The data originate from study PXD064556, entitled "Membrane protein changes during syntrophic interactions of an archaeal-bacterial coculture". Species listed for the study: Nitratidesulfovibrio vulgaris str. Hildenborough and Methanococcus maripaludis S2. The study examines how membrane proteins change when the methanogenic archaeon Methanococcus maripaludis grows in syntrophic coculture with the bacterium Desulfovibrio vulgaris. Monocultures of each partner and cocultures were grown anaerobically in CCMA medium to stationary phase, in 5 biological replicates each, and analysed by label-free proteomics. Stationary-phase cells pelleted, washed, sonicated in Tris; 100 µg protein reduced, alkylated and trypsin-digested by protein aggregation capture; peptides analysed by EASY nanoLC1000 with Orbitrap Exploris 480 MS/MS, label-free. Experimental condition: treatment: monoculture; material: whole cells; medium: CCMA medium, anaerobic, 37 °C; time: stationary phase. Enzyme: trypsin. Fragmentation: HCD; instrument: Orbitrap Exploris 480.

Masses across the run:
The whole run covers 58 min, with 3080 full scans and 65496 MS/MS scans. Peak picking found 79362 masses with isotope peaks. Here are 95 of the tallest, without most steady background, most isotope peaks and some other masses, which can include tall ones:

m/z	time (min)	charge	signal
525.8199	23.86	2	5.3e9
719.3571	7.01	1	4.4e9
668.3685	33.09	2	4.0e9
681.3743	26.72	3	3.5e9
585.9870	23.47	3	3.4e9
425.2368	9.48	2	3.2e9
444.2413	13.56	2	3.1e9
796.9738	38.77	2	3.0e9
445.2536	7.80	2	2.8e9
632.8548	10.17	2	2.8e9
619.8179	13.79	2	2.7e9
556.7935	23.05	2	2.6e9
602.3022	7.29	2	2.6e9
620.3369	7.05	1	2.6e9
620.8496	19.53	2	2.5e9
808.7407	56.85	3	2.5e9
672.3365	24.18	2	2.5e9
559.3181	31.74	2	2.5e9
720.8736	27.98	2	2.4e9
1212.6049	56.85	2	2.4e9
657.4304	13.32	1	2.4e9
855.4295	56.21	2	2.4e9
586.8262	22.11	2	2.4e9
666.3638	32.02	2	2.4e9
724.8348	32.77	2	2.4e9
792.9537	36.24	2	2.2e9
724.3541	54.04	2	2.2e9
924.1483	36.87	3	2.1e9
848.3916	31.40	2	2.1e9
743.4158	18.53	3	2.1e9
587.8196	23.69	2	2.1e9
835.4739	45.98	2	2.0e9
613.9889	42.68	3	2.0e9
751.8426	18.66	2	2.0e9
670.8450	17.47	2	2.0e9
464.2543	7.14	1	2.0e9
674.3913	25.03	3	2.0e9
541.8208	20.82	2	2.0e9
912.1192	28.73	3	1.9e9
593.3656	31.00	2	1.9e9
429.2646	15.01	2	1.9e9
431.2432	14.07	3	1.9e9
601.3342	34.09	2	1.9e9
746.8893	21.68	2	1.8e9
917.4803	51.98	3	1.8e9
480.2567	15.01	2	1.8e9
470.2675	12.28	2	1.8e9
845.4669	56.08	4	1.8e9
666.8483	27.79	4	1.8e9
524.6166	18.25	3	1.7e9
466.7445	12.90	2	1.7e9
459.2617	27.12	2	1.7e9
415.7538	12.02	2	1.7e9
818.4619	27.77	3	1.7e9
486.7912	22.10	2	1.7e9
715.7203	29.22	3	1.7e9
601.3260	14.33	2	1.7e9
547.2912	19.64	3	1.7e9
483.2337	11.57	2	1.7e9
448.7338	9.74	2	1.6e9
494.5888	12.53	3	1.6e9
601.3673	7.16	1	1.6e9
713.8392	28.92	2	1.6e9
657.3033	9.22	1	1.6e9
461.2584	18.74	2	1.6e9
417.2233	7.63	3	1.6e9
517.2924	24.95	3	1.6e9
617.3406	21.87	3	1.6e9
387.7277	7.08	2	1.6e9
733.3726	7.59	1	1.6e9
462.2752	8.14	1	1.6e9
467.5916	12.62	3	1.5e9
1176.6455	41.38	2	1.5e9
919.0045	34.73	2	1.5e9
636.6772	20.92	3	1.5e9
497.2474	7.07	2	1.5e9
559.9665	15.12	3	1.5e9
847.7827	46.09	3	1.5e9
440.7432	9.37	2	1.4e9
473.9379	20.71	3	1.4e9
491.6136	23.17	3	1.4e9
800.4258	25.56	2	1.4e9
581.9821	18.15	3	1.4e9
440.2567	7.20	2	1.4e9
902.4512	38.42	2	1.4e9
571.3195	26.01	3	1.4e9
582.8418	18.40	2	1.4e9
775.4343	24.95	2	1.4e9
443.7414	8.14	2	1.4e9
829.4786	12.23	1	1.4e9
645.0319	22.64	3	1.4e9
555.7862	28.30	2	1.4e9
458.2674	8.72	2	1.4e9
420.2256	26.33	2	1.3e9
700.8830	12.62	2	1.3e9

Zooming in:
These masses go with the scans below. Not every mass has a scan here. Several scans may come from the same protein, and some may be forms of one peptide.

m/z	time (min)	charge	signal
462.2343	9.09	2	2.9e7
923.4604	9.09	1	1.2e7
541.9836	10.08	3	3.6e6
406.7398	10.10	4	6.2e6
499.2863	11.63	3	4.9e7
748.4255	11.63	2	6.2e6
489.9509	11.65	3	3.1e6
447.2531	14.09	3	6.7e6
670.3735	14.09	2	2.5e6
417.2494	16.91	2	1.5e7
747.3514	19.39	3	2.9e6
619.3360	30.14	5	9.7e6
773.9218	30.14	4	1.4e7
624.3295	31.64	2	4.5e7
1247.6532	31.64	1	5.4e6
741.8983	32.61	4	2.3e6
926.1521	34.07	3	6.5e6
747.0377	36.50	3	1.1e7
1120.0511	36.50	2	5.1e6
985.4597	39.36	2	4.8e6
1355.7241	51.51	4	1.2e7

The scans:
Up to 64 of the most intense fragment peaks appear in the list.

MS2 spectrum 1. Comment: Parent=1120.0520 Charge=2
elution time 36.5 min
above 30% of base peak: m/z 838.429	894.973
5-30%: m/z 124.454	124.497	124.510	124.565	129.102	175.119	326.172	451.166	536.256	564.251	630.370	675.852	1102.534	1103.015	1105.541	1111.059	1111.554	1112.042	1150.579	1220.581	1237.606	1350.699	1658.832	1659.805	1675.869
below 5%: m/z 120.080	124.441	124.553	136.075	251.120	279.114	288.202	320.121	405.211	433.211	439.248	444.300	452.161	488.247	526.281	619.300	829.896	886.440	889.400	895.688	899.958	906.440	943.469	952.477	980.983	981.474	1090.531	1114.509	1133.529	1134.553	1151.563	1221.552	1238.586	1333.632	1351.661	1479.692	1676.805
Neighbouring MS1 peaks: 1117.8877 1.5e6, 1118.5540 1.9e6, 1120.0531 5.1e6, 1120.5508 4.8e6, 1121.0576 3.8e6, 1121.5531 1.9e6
Interpretation: MFGDIPVEISPMYEGERIR
Confidence: high
Protein: Acetyl-CoA decarbonylase/synthase complex subunit beta (cdhB, Q6LYK8)
Fragment matches: F immonium = 120.080 | Y immonium = 136.075 | y1 = 175.119 | a2 = 251.120 | b2 = 279.114 | y2 = 288.202 | int(DIP) = 326.172 | int(FGDI) = 433.211 | y3 = 444.300 | b4 = 451.166 | a5 = 536.256 | b5 = 564.251 | y10++ = 619.300 | y5 = 630.370 | y11++ = 675.852 | y14++ = 838.429 | y15-NH3++ = 886.440 | b8 = 889.400 | y15++ = 894.973 | y16-H2O++ = 943.469 | y16++ = 952.477 | y17++ = 980.983 | prec-H2O++ = 1111.059 | prec-NH3++ = 1111.554 | y9-NH3 = 1133.529 | y9 = 1150.579 | y10-NH3 = 1220.581 | y10 = 1237.606 | y11-NH3 = 1333.632 | y11 = 1350.699 | y14-NH3 = 1658.832 | y14 = 1675.869

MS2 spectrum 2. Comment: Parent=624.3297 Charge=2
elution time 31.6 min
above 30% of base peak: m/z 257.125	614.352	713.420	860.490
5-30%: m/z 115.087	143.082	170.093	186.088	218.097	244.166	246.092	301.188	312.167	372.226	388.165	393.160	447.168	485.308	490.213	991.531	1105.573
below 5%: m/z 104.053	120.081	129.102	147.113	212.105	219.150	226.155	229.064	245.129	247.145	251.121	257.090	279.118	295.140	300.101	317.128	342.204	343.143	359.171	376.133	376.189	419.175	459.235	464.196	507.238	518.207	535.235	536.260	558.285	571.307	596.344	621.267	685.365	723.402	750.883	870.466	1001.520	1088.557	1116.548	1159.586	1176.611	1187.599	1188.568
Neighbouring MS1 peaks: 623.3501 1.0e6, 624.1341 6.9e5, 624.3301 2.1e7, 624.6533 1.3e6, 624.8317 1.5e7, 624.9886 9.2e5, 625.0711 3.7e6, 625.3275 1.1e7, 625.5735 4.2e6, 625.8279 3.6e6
Interpretation: AANMFVELAGPK
Confidence: high
Protein: Acetyl-CoA decarbonylase/synthase complex subunit beta (cdhB, Q6LYK8)
Fragment matches: M immonium = 104.053 | a2 = 115.087 | F immonium = 120.081 | y1-H2O = 129.102 | b2 = 143.082 | y1 = 147.113 | int(AN) = 186.088 | int(NM-CO) = 218.097 | int(FV-CO) = 219.150 | y2-H2O = 226.155 | y2 = 244.166 | int(NM) = 246.092 | int(FV) = 247.145 | int(MF-CO) = 251.121 | b3 = 257.125 | int(MF) = 279.118 | y3 = 301.188 | int(ANM) = 317.128 | int(VEL) = 342.204 | y4 = 372.226 | int(FVE) = 376.189 | b4 = 388.165 | int(NMF) = 393.160 | int(ANMF) = 464.196 | y5 = 485.308 | a5 = 507.238 | b5-NH3 = 518.207 | b5 = 535.235 | y6-H2O = 596.344 | y6 = 614.352 | y7 = 713.420 | y8 = 860.490 | y9 = 991.531 | y10-NH3 = 1088.557 | y10 = 1105.573 | y11-NH3 = 1159.586 | y11 = 1176.611

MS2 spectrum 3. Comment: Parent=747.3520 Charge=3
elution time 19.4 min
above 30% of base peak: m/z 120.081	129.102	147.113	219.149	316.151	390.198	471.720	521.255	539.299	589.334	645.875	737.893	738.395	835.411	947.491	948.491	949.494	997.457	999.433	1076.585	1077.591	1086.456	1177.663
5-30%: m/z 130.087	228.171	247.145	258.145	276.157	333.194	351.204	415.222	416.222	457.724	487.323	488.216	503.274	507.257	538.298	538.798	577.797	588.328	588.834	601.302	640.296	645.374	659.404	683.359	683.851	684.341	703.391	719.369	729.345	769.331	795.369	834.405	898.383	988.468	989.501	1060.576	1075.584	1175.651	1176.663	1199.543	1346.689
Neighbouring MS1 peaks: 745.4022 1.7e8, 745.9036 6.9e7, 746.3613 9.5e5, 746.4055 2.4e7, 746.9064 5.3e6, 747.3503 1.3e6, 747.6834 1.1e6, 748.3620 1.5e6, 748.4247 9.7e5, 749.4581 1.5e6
Interpretation: FVEDKGHEVLSTEESSDGFK
Confidence: high
Protein: Conserved hypothetical archaeal protein (MMP0308, Q6M0G3)
Fragment matches: F immonium = 120.081 | y1-H2O = 129.102 | y1-NH3 = 130.087 | y1 = 147.113 | a2 = 219.149 | b2 = 247.145 | y3-H2O = 333.194 | y3 = 351.204 | b8++ = 471.720 | b9++ = 521.255 | b10++ = 577.797 | b5-H2O = 601.302 | y6 = 640.296 | y7 = 769.331 | y8 = 898.383 | y18++ = 997.457 | y9 = 999.433 | y10 = 1086.456 | y11 = 1199.543

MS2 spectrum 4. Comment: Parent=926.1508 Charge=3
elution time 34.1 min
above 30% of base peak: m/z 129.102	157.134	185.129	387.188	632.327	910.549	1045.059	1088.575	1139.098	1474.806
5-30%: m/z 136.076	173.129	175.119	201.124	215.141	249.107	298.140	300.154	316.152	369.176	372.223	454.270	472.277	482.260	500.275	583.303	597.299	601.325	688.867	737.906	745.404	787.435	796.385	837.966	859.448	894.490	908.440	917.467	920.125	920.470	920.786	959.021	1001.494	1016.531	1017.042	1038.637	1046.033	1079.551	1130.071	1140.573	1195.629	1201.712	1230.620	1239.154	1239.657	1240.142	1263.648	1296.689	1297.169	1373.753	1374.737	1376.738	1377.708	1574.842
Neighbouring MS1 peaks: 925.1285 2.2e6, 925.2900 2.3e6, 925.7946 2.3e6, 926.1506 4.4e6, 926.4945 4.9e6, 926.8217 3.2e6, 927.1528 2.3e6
Interpretation: ALDSLTSGDELTVTGDYKPALQNIVR
Confidence: high
Protein: Conserved hypothetical archaeal protein (MMP0308, Q6M0G3)
Fragment matches: Y immonium = 136.076 | a2 = 157.134 | int(SL-CO) = 173.129 | y1 = 175.119 | b2 = 185.129 | int(SL) = 201.124 | int(LT) = 215.141 | int(LDS-H2O) = 298.140 | b3 = 300.154 | int(LDS) = 316.152 | b4-H2O = 369.176 | b4 = 387.188 | a5 = 472.277 | b5-H2O = 482.260 | b5 = 500.275 | b6-H2O = 583.303 | b6 = 601.325 | y13++ = 737.906 | y14++ = 787.435 | y15++ = 837.966 | y16++ = 894.490 | y8 = 910.549 | prec-NH3+++ = 920.470 | y17++ = 959.021 | y18++ = 1016.531 | y18++ 13C = 1017.042 | y9 = 1038.637 | y19++ = 1045.059 | y20-H2O++ = 1079.551 | y20++ = 1088.575 | b22-NH3++ = 1130.071 | y21++ = 1139.098 | y22++ = 1195.629 | y10 = 1201.712 | y23-NH3++ = 1230.620 | y23++ = 1239.154 | y23++ 13C = 1239.657 | y12 = 1373.753 | y13 = 1474.806

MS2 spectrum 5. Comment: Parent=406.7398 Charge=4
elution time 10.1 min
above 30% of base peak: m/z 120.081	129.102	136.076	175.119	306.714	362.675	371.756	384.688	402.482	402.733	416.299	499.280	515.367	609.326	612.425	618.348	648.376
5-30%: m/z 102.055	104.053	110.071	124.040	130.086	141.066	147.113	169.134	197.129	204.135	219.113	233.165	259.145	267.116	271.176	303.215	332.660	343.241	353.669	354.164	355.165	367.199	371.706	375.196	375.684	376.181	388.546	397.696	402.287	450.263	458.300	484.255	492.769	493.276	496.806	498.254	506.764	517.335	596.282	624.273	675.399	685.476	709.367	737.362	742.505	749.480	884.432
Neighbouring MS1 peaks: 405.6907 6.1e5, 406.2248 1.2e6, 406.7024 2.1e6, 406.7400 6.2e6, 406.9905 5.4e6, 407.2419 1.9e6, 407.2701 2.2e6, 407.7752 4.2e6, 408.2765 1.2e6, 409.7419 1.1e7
Interpretation: KFLNEKDHPVLKR
Confidence: high
Protein: Acetyl-CoA decarbonylase/synthase complex subunit beta (cdhB, Q6LYK8)
Fragment matches: E immonium = 102.055 | H immonium = 110.071 | F immonium = 120.081 | y1 = 175.119 | b2-NH3 = 259.145 | y2 = 303.215 | y5++ = 306.714 | prec-NH3++++ = 402.482 | prec-NH3++++ 13C = 402.733 | y3 = 416.299 | y11+++ = 450.263 | y8++ = 496.806 | b8-NH3++ = 498.254 | b8++ = 506.764 | y4 = 515.367 | y5 = 612.425 | y10++ = 618.348 | y6 = 749.480

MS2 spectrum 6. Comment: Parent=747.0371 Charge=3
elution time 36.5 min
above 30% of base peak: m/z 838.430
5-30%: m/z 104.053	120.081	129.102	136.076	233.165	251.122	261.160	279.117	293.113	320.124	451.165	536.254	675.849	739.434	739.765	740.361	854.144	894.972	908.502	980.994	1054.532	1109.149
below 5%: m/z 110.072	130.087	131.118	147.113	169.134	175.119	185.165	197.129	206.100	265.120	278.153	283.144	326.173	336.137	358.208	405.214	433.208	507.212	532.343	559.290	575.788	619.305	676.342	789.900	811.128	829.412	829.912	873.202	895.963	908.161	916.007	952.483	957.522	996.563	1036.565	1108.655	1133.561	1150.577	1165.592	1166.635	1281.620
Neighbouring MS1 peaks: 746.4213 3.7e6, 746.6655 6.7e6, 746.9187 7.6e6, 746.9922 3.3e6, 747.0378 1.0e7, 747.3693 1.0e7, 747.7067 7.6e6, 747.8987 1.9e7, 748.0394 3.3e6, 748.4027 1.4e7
Same neutral mass as scan 1, at another charge and at about the same time. Recurring here: that scan's y1, y9, y10++, y11++, y14++, y15++, y16++ and y17++.
Interpretation: MFGDIPVEISPMYEGERIR
Confidence: high
Protein: Acetyl-CoA decarbonylase/synthase complex subunit beta (cdhB, Q6LYK8)
Fragment matches: M immonium = 104.053 | F immonium = 120.081 | Y immonium = 136.076 | int(PV-CO) = 169.134 | y1 = 175.119 | int(PV) = 197.129 | a2 = 251.122 | int(YE-CO) = 265.120 | b2 = 279.117 | int(YE) = 293.113 | int(FGD) = 320.124 | int(DIP) = 326.173 | b3 = 336.137 | int(FGDI) = 433.208 | b4 = 451.165 | y9++ = 575.788 | y10++ = 619.305 | y11++ = 675.849 | y12++ = 740.361 | y13++ = 789.900 | y14-NH3++ = 829.912 | y14++ = 838.430 | y15++ = 894.972 | y16++ = 952.483 | y17++ = 980.994 | y18++ = 1054.532 | y9 = 1150.577

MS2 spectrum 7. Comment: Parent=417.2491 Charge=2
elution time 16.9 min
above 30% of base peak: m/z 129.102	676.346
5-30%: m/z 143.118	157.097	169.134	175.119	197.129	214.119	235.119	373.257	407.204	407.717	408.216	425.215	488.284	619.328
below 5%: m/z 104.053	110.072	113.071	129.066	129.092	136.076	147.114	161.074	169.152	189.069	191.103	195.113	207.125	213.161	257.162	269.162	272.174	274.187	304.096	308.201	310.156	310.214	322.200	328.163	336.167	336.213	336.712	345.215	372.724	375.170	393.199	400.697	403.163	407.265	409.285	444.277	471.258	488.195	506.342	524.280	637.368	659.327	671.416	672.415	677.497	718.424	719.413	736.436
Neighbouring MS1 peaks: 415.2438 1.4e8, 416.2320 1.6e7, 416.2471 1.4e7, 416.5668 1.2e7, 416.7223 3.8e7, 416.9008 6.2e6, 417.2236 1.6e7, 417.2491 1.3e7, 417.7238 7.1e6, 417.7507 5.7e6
Interpretation: PVMVLFK
Confidence: low
Protein: Uncharacterized protein (HNP93_001323, A0A7J9P609), if the peptide is right
Fragment matches: M immonium = 104.053 | y1-H2O = 129.102 | y1 = 147.114 | a2 = 169.134 | b2 = 197.129 | b3-H2O = 310.156 | b3 = 328.163 | y3 = 407.265 | y4 = 506.342 | y5 = 637.368 | y6-NH3 = 719.413 | y6 = 736.436

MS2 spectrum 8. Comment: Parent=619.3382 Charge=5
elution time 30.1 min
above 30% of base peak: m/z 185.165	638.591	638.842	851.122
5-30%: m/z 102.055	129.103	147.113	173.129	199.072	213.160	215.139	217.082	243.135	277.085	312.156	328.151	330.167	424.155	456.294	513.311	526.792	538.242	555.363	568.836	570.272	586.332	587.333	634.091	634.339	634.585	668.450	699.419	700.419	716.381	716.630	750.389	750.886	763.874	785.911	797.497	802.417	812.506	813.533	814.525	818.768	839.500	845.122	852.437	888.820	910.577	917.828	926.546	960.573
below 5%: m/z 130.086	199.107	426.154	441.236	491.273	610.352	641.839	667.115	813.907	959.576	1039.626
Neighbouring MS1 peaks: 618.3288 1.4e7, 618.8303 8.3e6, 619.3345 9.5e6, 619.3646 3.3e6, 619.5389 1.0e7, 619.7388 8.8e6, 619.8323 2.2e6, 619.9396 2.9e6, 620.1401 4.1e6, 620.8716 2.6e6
Interpretation: VLESIPEELRDKIATEEDVSSIHNLKK
Confidence: low
Other possibilities: VIESIPEELRDKIATEEDVSSIHNLKK, low
Protein: Acetyl-CoA decarbonylase/synthase complex subunit beta (cdhB, Q6LYK8)
Fragment matches (best match): E immonium = 102.055 | y1-H2O = 129.103 | y1-NH3 = 130.086 | y1 = 147.113 | a2 = 185.165 | b2 = 213.160 | int(LES-H2O) = 312.156 | int(LES) = 330.167 | y9++ = 513.311 | y13++ = 750.389 | y13++ 13C = 750.886 | y14++ = 785.911 | b22+++ = 818.768 | y22+++ = 851.122 | y23+++ = 888.820 | y24+++ = 917.828 | y8 = 926.546
Another precursor seems to contribute: TPEIEIVAPIR, charge 2, m/z 619.36; its peaks: b2 = 199.107 | b3 = 328.151 | b4 = 441.236 | y4 = 456.294 | y5 = 555.363 | y6 = 668.450 | y7 = 797.497 | y8 = 910.577 | y9 = 1039.626

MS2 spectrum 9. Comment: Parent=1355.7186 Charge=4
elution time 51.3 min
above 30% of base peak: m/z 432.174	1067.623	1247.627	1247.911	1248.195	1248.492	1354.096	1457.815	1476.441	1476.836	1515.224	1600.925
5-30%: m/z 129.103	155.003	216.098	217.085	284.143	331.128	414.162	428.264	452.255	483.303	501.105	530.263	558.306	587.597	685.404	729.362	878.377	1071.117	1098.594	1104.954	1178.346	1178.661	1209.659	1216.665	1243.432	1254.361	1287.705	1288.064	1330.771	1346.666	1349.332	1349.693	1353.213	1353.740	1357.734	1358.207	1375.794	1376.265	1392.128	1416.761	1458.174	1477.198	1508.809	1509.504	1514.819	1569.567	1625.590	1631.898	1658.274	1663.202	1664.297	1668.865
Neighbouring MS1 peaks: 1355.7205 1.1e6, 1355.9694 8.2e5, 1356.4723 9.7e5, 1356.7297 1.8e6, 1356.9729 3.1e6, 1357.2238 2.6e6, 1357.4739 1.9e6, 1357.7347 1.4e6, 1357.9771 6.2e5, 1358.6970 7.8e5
Interpretation: none found

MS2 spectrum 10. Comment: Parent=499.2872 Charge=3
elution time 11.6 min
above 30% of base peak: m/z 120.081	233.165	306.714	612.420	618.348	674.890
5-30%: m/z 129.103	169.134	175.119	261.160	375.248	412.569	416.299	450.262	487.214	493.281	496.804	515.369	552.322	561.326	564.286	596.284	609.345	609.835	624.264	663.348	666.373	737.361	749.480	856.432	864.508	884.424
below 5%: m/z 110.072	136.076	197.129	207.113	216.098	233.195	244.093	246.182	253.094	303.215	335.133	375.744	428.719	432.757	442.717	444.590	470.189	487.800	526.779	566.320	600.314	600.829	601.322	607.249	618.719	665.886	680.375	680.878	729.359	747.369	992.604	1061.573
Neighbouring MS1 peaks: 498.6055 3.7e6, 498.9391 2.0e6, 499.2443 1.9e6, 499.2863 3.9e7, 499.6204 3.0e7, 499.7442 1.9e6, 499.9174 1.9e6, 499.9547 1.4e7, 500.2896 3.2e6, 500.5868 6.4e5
Compared with scan 5, this peptide measures about 128.09 Da lighter. Recurring here: scan 5's y3, y4, y5, y5++, y6, y8++, y10++ and y11+++. Moved by the same mass, divided by the ion's charge: scan 5's b8++ to 442.717 (b7++ here).
Interpretation: FLNEKDHPVLKR
Confidence: high
Protein: Acetyl-CoA decarbonylase/synthase complex subunit beta (cdhB, Q6LYK8)
Fragment matches: H immonium = 110.072 | F immonium = 120.081 | int(PV-CO) = 169.134 | y1 = 175.119 | int(PV) = 197.129 | int(NE-CO) = 216.098 | a2 = 233.165 | int(NE) = 244.093 | int(DH) = 253.094 | b2 = 261.160 | y2 = 303.215 | y5++ = 306.714 | y6++ = 375.248 | y10+++ = 412.569 | y3 = 416.299 | y7++ = 432.757 | b7++ = 442.717 | y11+++ = 450.262 | b4-NH3 = 487.214 | y8-H2O++ = 487.800 | prec-H2O+++ = 493.281 | y8++ = 496.804 | y4 = 515.369 | y9-H2O++ = 552.322 | y9++ = 561.326 | y10-H2O++ = 609.345 | y10-NH3++ = 609.835 | y5 = 612.420 | y10++ = 618.348 | y11-H2O++ = 665.886 | y11-NH3++ = 666.373 | y11++ = 674.890 | b6-H2O = 729.359 | b6 = 747.369 | y6 = 749.480 | a7 = 856.432 | y7 = 864.508 | b7 = 884.424 | y8 = 992.604

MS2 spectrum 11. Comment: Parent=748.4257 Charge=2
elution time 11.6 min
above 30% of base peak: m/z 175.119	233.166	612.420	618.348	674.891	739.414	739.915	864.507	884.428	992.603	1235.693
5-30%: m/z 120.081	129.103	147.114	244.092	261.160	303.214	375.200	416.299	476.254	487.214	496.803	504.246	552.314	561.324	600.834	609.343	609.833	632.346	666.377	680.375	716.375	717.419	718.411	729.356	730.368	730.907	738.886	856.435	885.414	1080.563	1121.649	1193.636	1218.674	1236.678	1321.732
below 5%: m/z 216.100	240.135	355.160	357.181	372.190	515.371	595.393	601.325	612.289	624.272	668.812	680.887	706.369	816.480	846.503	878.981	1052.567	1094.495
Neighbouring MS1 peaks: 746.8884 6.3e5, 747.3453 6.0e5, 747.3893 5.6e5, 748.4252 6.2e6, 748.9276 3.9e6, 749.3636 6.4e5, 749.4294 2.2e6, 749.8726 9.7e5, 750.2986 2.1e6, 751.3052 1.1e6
Same neutral mass as scan 10, in a different charge state and at about the same time. Shared peaks include scan 10's y4, y5, y7, y8, y8++, y9++, y10++ and y11++.
Interpretation: FLNEKDHPVLKR
Confidence: high
Protein: Acetyl-CoA decarbonylase/synthase complex subunit beta (cdhB, Q6LYK8)
Fragment matches: F immonium = 120.081 | y1 = 175.119 | int(NE-CO) = 216.100 | a2 = 233.166 | int(NE) = 244.092 | b2 = 261.160 | y2 = 303.214 | int(NEK) = 372.190 | b3 = 375.200 | y3 = 416.299 | a4 = 476.254 | int(NEKD) = 487.214 | y8++ = 496.803 | b4 = 504.246 | y4 = 515.371 | y9++ = 561.324 | y5-NH3 = 595.393 | y10-H2O++ = 609.343 | y10-NH3++ = 609.833 | y5 = 612.420 | y10++ = 618.348 | b5 = 632.346 | y11-NH3++ = 666.377 | y11++ = 674.891 | b6-H2O = 729.356 | prec-H2O++ = 739.414 | prec-NH3++ = 739.915 | y7-H2O = 846.503 | a7 = 856.435 | y7 = 864.507 | b7 = 884.428 | y8 = 992.603 | y9 = 1121.649 | b10 = 1193.636 | y10 = 1235.693 | b11 = 1321.732

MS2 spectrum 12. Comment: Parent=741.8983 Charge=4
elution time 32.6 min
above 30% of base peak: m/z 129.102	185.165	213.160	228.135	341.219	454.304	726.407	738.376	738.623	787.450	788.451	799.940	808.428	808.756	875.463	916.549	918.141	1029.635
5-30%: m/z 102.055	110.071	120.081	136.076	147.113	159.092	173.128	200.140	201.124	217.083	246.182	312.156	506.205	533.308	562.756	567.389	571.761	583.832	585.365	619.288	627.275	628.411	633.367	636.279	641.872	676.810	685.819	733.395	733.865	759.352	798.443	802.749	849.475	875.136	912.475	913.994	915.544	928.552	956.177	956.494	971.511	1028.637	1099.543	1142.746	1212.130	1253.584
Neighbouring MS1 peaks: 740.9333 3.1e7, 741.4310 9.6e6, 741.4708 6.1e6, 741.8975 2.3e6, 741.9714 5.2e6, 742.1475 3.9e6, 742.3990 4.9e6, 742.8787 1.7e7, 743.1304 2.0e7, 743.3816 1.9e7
Interpretation: VLESIPEELRDKIATEEDVSSIHNLK
Confidence: low
Other possibilities: VIESIPEELRDKIATEEDVSSIHNLK, low
Protein: Acetyl-CoA decarbonylase/synthase complex subunit beta (cdhB, Q6LYK8)
Fragment matches (best match): E immonium = 102.055 | H immonium = 110.071 | y1-H2O = 129.102 | y1 = 147.113 | a2 = 185.165 | b2 = 213.160 | b10++ = 583.832 | b14-H2O++ = 788.451 | y7 = 798.443 | y21+++ = 808.428 | y21+++ 13C = 808.756 | y23+++ = 875.136 | y23+++ 13C = 875.463 | b16++ = 912.475 | y24+++ = 918.141 | y21++ = 1212.130 | y11-NH3 = 1253.584

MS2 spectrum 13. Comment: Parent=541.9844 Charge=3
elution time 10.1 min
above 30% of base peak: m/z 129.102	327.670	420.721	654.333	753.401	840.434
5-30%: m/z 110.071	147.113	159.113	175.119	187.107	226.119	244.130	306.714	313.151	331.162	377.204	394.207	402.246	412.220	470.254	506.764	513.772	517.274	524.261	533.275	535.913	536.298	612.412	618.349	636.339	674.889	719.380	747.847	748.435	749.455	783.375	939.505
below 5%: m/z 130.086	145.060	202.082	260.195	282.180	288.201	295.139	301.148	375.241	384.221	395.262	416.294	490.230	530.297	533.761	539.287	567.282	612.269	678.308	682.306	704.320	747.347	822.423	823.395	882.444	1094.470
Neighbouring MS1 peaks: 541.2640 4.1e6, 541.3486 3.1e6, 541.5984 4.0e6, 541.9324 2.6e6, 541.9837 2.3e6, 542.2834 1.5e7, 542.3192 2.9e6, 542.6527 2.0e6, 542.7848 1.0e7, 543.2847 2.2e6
The same neutral mass as scan 5, in a different charge state and at about the same time. Recurring here: scan 5's b8++, y1, y3, y5, y5++ and y10++.
Interpretation: KFLNEKDHPVLKR
Confidence: fairly high
Protein: Acetyl-CoA decarbonylase/synthase complex subunit beta (cdhB, Q6LYK8)
Fragment matches: H immonium = 110.071 | y1 = 175.119 | y5++ = 306.714 | y6++ = 375.241 | y3 = 416.294 | b8++ = 506.764 | prec-NH3+++ = 536.298 | y5 = 612.412 | y10++ = 618.349 | y11++ = 674.889 | y12++ = 748.435
Another precursor seems to contribute: GSVSVHDNLR, charge 2, m/z 542.28; its peaks: b2 = 145.060 | b3 = 244.130 | y2 = 288.201 | b4 = 331.162 | y3 = 402.246 | y4 = 517.274 | y5 = 654.333 | y6 = 753.401 | y7 = 840.434 | y8 = 939.505

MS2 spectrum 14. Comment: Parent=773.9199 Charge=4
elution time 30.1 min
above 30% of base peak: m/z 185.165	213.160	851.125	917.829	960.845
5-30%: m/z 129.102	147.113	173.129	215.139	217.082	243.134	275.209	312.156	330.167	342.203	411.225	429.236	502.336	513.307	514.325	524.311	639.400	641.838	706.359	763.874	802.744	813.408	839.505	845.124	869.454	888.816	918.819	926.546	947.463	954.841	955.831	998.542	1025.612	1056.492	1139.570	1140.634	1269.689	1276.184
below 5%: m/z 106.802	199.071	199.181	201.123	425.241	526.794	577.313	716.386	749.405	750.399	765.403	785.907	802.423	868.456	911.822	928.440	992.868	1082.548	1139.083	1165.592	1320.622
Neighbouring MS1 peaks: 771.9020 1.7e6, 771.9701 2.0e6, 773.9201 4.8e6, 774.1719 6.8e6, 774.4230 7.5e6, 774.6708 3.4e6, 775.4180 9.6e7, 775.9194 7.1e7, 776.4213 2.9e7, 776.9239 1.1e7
Interpretation: VLESIPEELRDKIATEEDVSSIHNLKK
Confidence: low
Other possibilities: VIESIPEELRDKIATEEDVSSIHNLKK, low
Protein: Acetyl-CoA decarbonylase/synthase complex subunit beta (cdhB, Q6LYK8)
Fragment matches (best match): y1-H2O = 129.102 | y1 = 147.113 | int(SI-CO) = 173.129 | a2 = 185.165 | int(ES-H2O) = 199.071 | int(SI) = 201.123 | b2 = 213.160 | int(LE-CO) = 215.139 | int(ES) = 217.082 | int(LE) = 243.134 | y2 = 275.209 | int(LES-H2O) = 312.156 | int(LES) = 330.167 | b3 = 342.203 | b4-H2O = 411.225 | b4 = 429.236 | y4 = 502.336 | y9++ = 513.307 | b5-H2O = 524.311 | y5 = 639.400 | y13++ = 750.399 | y14++ = 785.907 | y7 = 839.505 | y22+++ = 851.125 | y23+++ = 888.816 | y24+++ = 917.829 | y8 = 926.546 | y25+++ = 960.845 | y26+++ = 998.542 | y9 = 1025.612 | y10 = 1140.634 | y11 = 1269.689 | y22++ = 1276.184

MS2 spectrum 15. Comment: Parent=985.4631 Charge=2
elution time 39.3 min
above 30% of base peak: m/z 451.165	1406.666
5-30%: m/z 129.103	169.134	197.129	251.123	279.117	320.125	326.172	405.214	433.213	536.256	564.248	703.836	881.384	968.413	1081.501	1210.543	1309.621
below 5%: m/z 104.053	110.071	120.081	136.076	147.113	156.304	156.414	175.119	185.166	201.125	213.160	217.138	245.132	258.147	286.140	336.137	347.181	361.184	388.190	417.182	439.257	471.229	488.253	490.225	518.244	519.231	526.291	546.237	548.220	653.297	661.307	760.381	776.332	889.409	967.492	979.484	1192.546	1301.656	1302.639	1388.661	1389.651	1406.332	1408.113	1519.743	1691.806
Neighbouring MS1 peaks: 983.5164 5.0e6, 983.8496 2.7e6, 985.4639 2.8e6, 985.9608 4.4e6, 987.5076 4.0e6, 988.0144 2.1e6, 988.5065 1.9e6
Relative to scan 1, this peptide measures about 269.18 Da lighter. Recurring here: scan 1's b2, b4, b5, b8 and y1. Moved by the same mass: scan 1's y5 to 361.184 (y3 here), y9 to 881.384 (y7 here), y10 to 968.413 (y8 here), y11 to 1081.501 (y9 here), y14 to 1406.666 (y12 here).
Interpretation: MFGDIPVEISPMYEGER
Confidence: high
Protein: Acetyl-CoA decarbonylase/synthase complex subunit beta (cdhB, Q6LYK8)
Fragment matches: M immonium = 104.053 | F immonium = 120.081 | Y immonium = 136.076 | int(PV-CO) = 169.134 | y1 = 175.119 | int(PV) = 197.129 | int(IS) = 201.125 | a2 = 251.123 | b2 = 279.117 | int(GDI) = 286.140 | int(FGD) = 320.125 | int(DIP) = 326.172 | b3 = 336.137 | y3 = 361.184 | int(IPVE) = 439.257 | b4 = 451.165 | y4 = 490.225 | int(PVEIS) = 526.291 | a5 = 536.256 | b5-H2O = 546.237 | b5 = 564.248 | y5 = 653.297 | b6 = 661.307 | y12++ = 703.836 | b7 = 760.381 | y7 = 881.384 | b8 = 889.409 | y8 = 968.413 | y9 = 1081.501 | y10-H2O = 1192.546 | y10 = 1210.543 | y11 = 1309.621 | y12-H2O = 1388.661 | y12-NH3 = 1389.651 | y12 = 1406.666 | y13 = 1519.743 | y15 = 1691.806

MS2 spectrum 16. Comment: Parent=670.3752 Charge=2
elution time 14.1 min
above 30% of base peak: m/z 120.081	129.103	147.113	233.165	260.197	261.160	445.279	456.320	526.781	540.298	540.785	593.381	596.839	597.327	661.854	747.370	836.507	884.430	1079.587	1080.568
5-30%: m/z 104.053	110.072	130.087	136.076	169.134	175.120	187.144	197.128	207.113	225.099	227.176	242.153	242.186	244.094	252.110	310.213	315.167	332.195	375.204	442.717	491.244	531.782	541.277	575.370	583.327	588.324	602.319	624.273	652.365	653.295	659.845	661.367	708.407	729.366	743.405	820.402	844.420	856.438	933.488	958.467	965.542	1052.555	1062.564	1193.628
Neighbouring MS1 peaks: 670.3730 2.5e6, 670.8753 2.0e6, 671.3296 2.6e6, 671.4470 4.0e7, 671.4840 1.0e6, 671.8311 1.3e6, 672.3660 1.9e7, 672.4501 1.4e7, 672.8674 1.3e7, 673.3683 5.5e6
Relative to scan 11, this peptide measures about 156.10 Da lighter. Shared peaks include scan 11's b2, b3, b7 and b10. Shifted by that mass: scan 11's y2 to 147.113 (y1 here), y3 to 260.197 (y2 here), y5 to 456.320 (y4 here), y7 to 708.407 (y6 here), y8 to 836.507 (y7 here).
Interpretation: FLNEKDHPVLK
Confidence: high
Protein: Acetyl-CoA decarbonylase/synthase complex subunit beta (cdhB, Q6LYK8)
Fragment matches: H immonium = 110.072 | F immonium = 120.081 | y1-H2O = 129.103 | y1-NH3 = 130.087 | y1 = 147.113 | int(PV-CO) = 169.134 | int(PV) = 197.128 | a2 = 233.165 | y2-H2O = 242.186 | int(NE) = 244.094 | y2 = 260.197 | b2 = 261.160 | int(PVL) = 310.213 | b3 = 375.204 | b7++ = 442.717 | y4 = 456.320 | b8++ = 491.244 | y9++ = 540.298 | b9++ = 540.785 | y5 = 593.381 | y10++ = 596.839 | b10++ = 597.327 | prec-H2O++ = 661.367 | prec-NH3++ = 661.854 | y6 = 708.407 | b6-H2O = 729.366 | b6 = 747.370 | y7 = 836.507 | a7 = 856.438 | b7 = 884.430 | y8 = 965.542 | y9-NH3 = 1062.564 | y9 = 1079.587 | b10 = 1193.628

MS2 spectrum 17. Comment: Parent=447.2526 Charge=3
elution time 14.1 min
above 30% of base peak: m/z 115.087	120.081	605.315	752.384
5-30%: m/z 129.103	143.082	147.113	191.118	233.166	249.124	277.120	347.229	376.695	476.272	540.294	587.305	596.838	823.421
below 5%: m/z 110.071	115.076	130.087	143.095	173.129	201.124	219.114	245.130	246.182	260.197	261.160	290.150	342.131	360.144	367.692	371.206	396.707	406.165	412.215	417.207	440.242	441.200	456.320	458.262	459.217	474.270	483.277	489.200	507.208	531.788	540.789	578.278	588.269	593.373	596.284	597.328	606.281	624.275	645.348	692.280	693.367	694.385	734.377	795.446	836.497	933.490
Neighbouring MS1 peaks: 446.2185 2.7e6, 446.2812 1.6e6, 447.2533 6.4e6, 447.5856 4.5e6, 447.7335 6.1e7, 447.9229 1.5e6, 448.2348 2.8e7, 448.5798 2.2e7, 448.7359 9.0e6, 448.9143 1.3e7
The same neutral mass as scan 16, in a different charge state and at about the same time. The peaks in common include scan 16's b10++, y1, y2, y4, y5, y7, y9++ and y10++.
Interpretation: FLNEKDHPVLK
Confidence: high
Protein: Acetyl-CoA decarbonylase/synthase complex subunit beta (cdhB, Q6LYK8)
Fragment matches: H immonium = 110.071 | F immonium = 120.081 | y1-H2O = 129.103 | y1-NH3 = 130.087 | y1 = 147.113 | a2 = 233.166 | y2 = 260.197 | b2 = 261.160 | y4 = 456.320 | y8-H2O++ = 474.270 | y8++ = 483.277 | y9-NH3++ = 531.788 | y9++ = 540.294 | y5 = 593.373 | y10++ = 596.838 | b10++ = 597.328 | y7 = 836.497
Another precursor seems to contribute: AAFEETVK, charge 2, m/z 447.73; its peaks: b2 = 143.082 | y2 = 246.182 | b3 = 290.150 | y3 = 347.229 | y4 = 476.272 | y5 = 605.315 | y6 = 752.384 | y7 = 823.421

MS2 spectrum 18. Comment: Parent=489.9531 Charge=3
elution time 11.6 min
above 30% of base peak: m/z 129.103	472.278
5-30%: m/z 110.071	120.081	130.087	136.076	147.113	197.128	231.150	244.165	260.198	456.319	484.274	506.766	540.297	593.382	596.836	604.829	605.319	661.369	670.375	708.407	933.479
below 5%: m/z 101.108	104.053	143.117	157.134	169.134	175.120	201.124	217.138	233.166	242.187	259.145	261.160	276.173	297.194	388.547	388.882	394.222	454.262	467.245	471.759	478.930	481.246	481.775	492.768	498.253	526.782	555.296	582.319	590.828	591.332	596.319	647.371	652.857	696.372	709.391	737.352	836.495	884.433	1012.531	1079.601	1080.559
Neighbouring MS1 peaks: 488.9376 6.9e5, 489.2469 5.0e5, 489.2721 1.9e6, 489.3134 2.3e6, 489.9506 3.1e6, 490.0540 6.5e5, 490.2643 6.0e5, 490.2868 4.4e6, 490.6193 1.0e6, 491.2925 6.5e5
Against scan 17, this peptide measures about 128.10 Da heavier. Shared peaks include that scan's y1, y2, y4, y5, y7, y9++ and y10++. Moved by the same mass, divided by the ion's charge: scan 17's b10++ to 661.369 (b11++ here).
Interpretation: KFLNEKDHPVLK
Confidence: high
Protein: Acetyl-CoA decarbonylase/synthase complex subunit beta (cdhB, Q6LYK8)
Fragment matches: a1 = 101.108 | H immonium = 110.071 | F immonium = 120.081 | y1-H2O = 129.103 | y1-NH3 = 130.087 | y1 = 147.113 | int(PV-CO) = 169.134 | int(PV) = 197.128 | int(FL-CO) = 233.166 | y2-H2O = 242.187 | b2-NH3 = 259.145 | y2 = 260.198 | int(FL) = 261.160 | b2 = 276.173 | y5++ = 297.194 | y4 = 456.319 | prec-NH3+++ = 484.274 | b8-NH3++ = 498.253 | b8++ = 506.766 | y9++ = 540.297 | b9++ = 555.296 | y5 = 593.382 | b10-NH3++ = 596.319 | y10++ = 596.836 | b10++ = 604.829 | b11-NH3++ = 652.857 | b11++ = 661.369 | y11++ = 670.375 | y6 = 708.407 | y7 = 836.495 | b8 = 1012.531 | y9 = 1079.601

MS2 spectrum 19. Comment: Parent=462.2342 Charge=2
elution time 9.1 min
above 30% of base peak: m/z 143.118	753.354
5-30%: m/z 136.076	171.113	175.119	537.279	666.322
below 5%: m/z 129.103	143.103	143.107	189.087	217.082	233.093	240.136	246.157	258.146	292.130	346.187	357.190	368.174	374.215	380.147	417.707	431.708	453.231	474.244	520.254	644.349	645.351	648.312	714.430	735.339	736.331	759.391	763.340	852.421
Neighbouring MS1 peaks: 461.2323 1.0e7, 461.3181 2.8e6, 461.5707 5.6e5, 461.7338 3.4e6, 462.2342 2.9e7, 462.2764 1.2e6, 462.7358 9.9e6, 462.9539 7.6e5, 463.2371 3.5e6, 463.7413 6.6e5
Interpretation: AVSEYQAR
Confidence: high
Protein: Acetyl-CoA decarbonylase/synthase complex subunit beta (cdhB, Q6LYK8)
Fragment matches: Y immonium = 136.076 | a2 = 143.118 | b2 = 171.113 | y1 = 175.119 | int(SE-CO) = 189.087 | int(SE) = 217.082 | b3-H2O = 240.136 | y2 = 246.157 | b3 = 258.146 | int(YQ) = 292.130 | y3-NH3 = 357.190 | y6-H2O++ = 368.174 | y3 = 374.215 | int(SEY) = 380.147 | y7-H2O++ = 417.707 | prec-H2O++ = 453.231 | y4-NH3 = 520.254 | y4 = 537.279 | y5-H2O = 648.312 | y5 = 666.322 | y6-H2O = 735.339 | y6-NH3 = 736.331 | y6 = 753.354 | y7 = 852.421

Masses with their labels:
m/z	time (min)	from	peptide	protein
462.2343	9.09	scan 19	AVSEYQAR	cdhB
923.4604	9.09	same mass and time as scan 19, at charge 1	AVSEYQAR	cdhB
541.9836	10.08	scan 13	KFLNEKDHPVLKR	cdhB
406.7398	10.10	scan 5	KFLNEKDHPVLKR	cdhB
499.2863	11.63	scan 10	FLNEKDHPVLKR	cdhB
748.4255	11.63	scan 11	FLNEKDHPVLKR	cdhB
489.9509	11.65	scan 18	KFLNEKDHPVLK	cdhB
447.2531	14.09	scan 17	FLNEKDHPVLK	cdhB
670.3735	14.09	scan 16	FLNEKDHPVLK	cdhB
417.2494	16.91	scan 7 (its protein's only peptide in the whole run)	PVMVLFK (uncertain)	Uncharacterized protein (A0A7J9P609), if the peptide is right (rests on one peptide)
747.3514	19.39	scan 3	FVEDKGHEVLSTEESSDGFK	Conserved hypothetical archaeal protein (Q6M0G3)
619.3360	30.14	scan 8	VLESIPEELRDKIATEEDVSSIHNLKK (I or L uncertain)	cdhB
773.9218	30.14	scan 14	VLESIPEELRDKIATEEDVSSIHNLKK (I or L uncertain)	cdhB
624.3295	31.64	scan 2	AANMFVELAGPK	cdhB
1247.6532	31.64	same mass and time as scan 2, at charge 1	AANMFVELAGPK	cdhB
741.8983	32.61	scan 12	VLESIPEELRDKIATEEDVSSIHNLK (I or L uncertain)	cdhB
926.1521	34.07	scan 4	ALDSLTSGDELTVTGDYKPALQNIVR	Conserved hypothetical archaeal protein (Q6M0G3)
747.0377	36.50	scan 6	MFGDIPVEISPMYEGERIR	cdhB
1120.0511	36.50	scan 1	MFGDIPVEISPMYEGERIR	cdhB
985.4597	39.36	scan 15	MFGDIPVEISPMYEGER	cdhB
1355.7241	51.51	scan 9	no label	-

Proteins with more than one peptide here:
- Scans 1, 2, 5, 6, 8, 10, 11, 12, 13, 14, 15, 16, 17, 18 and 19: 10 peptides of Acetyl-CoA decarbonylase/synthase complex subunit beta (cdhB, Q6LYK8). These scans cover residues 1-31, 163-170 and 360-398 of its 457 residues.
- Scans 3 and 4: 2 peptides of Conserved hypothetical archaeal protein (MMP0308, Q6M0G3). These scans cover residues 20-65 of its 70 residues.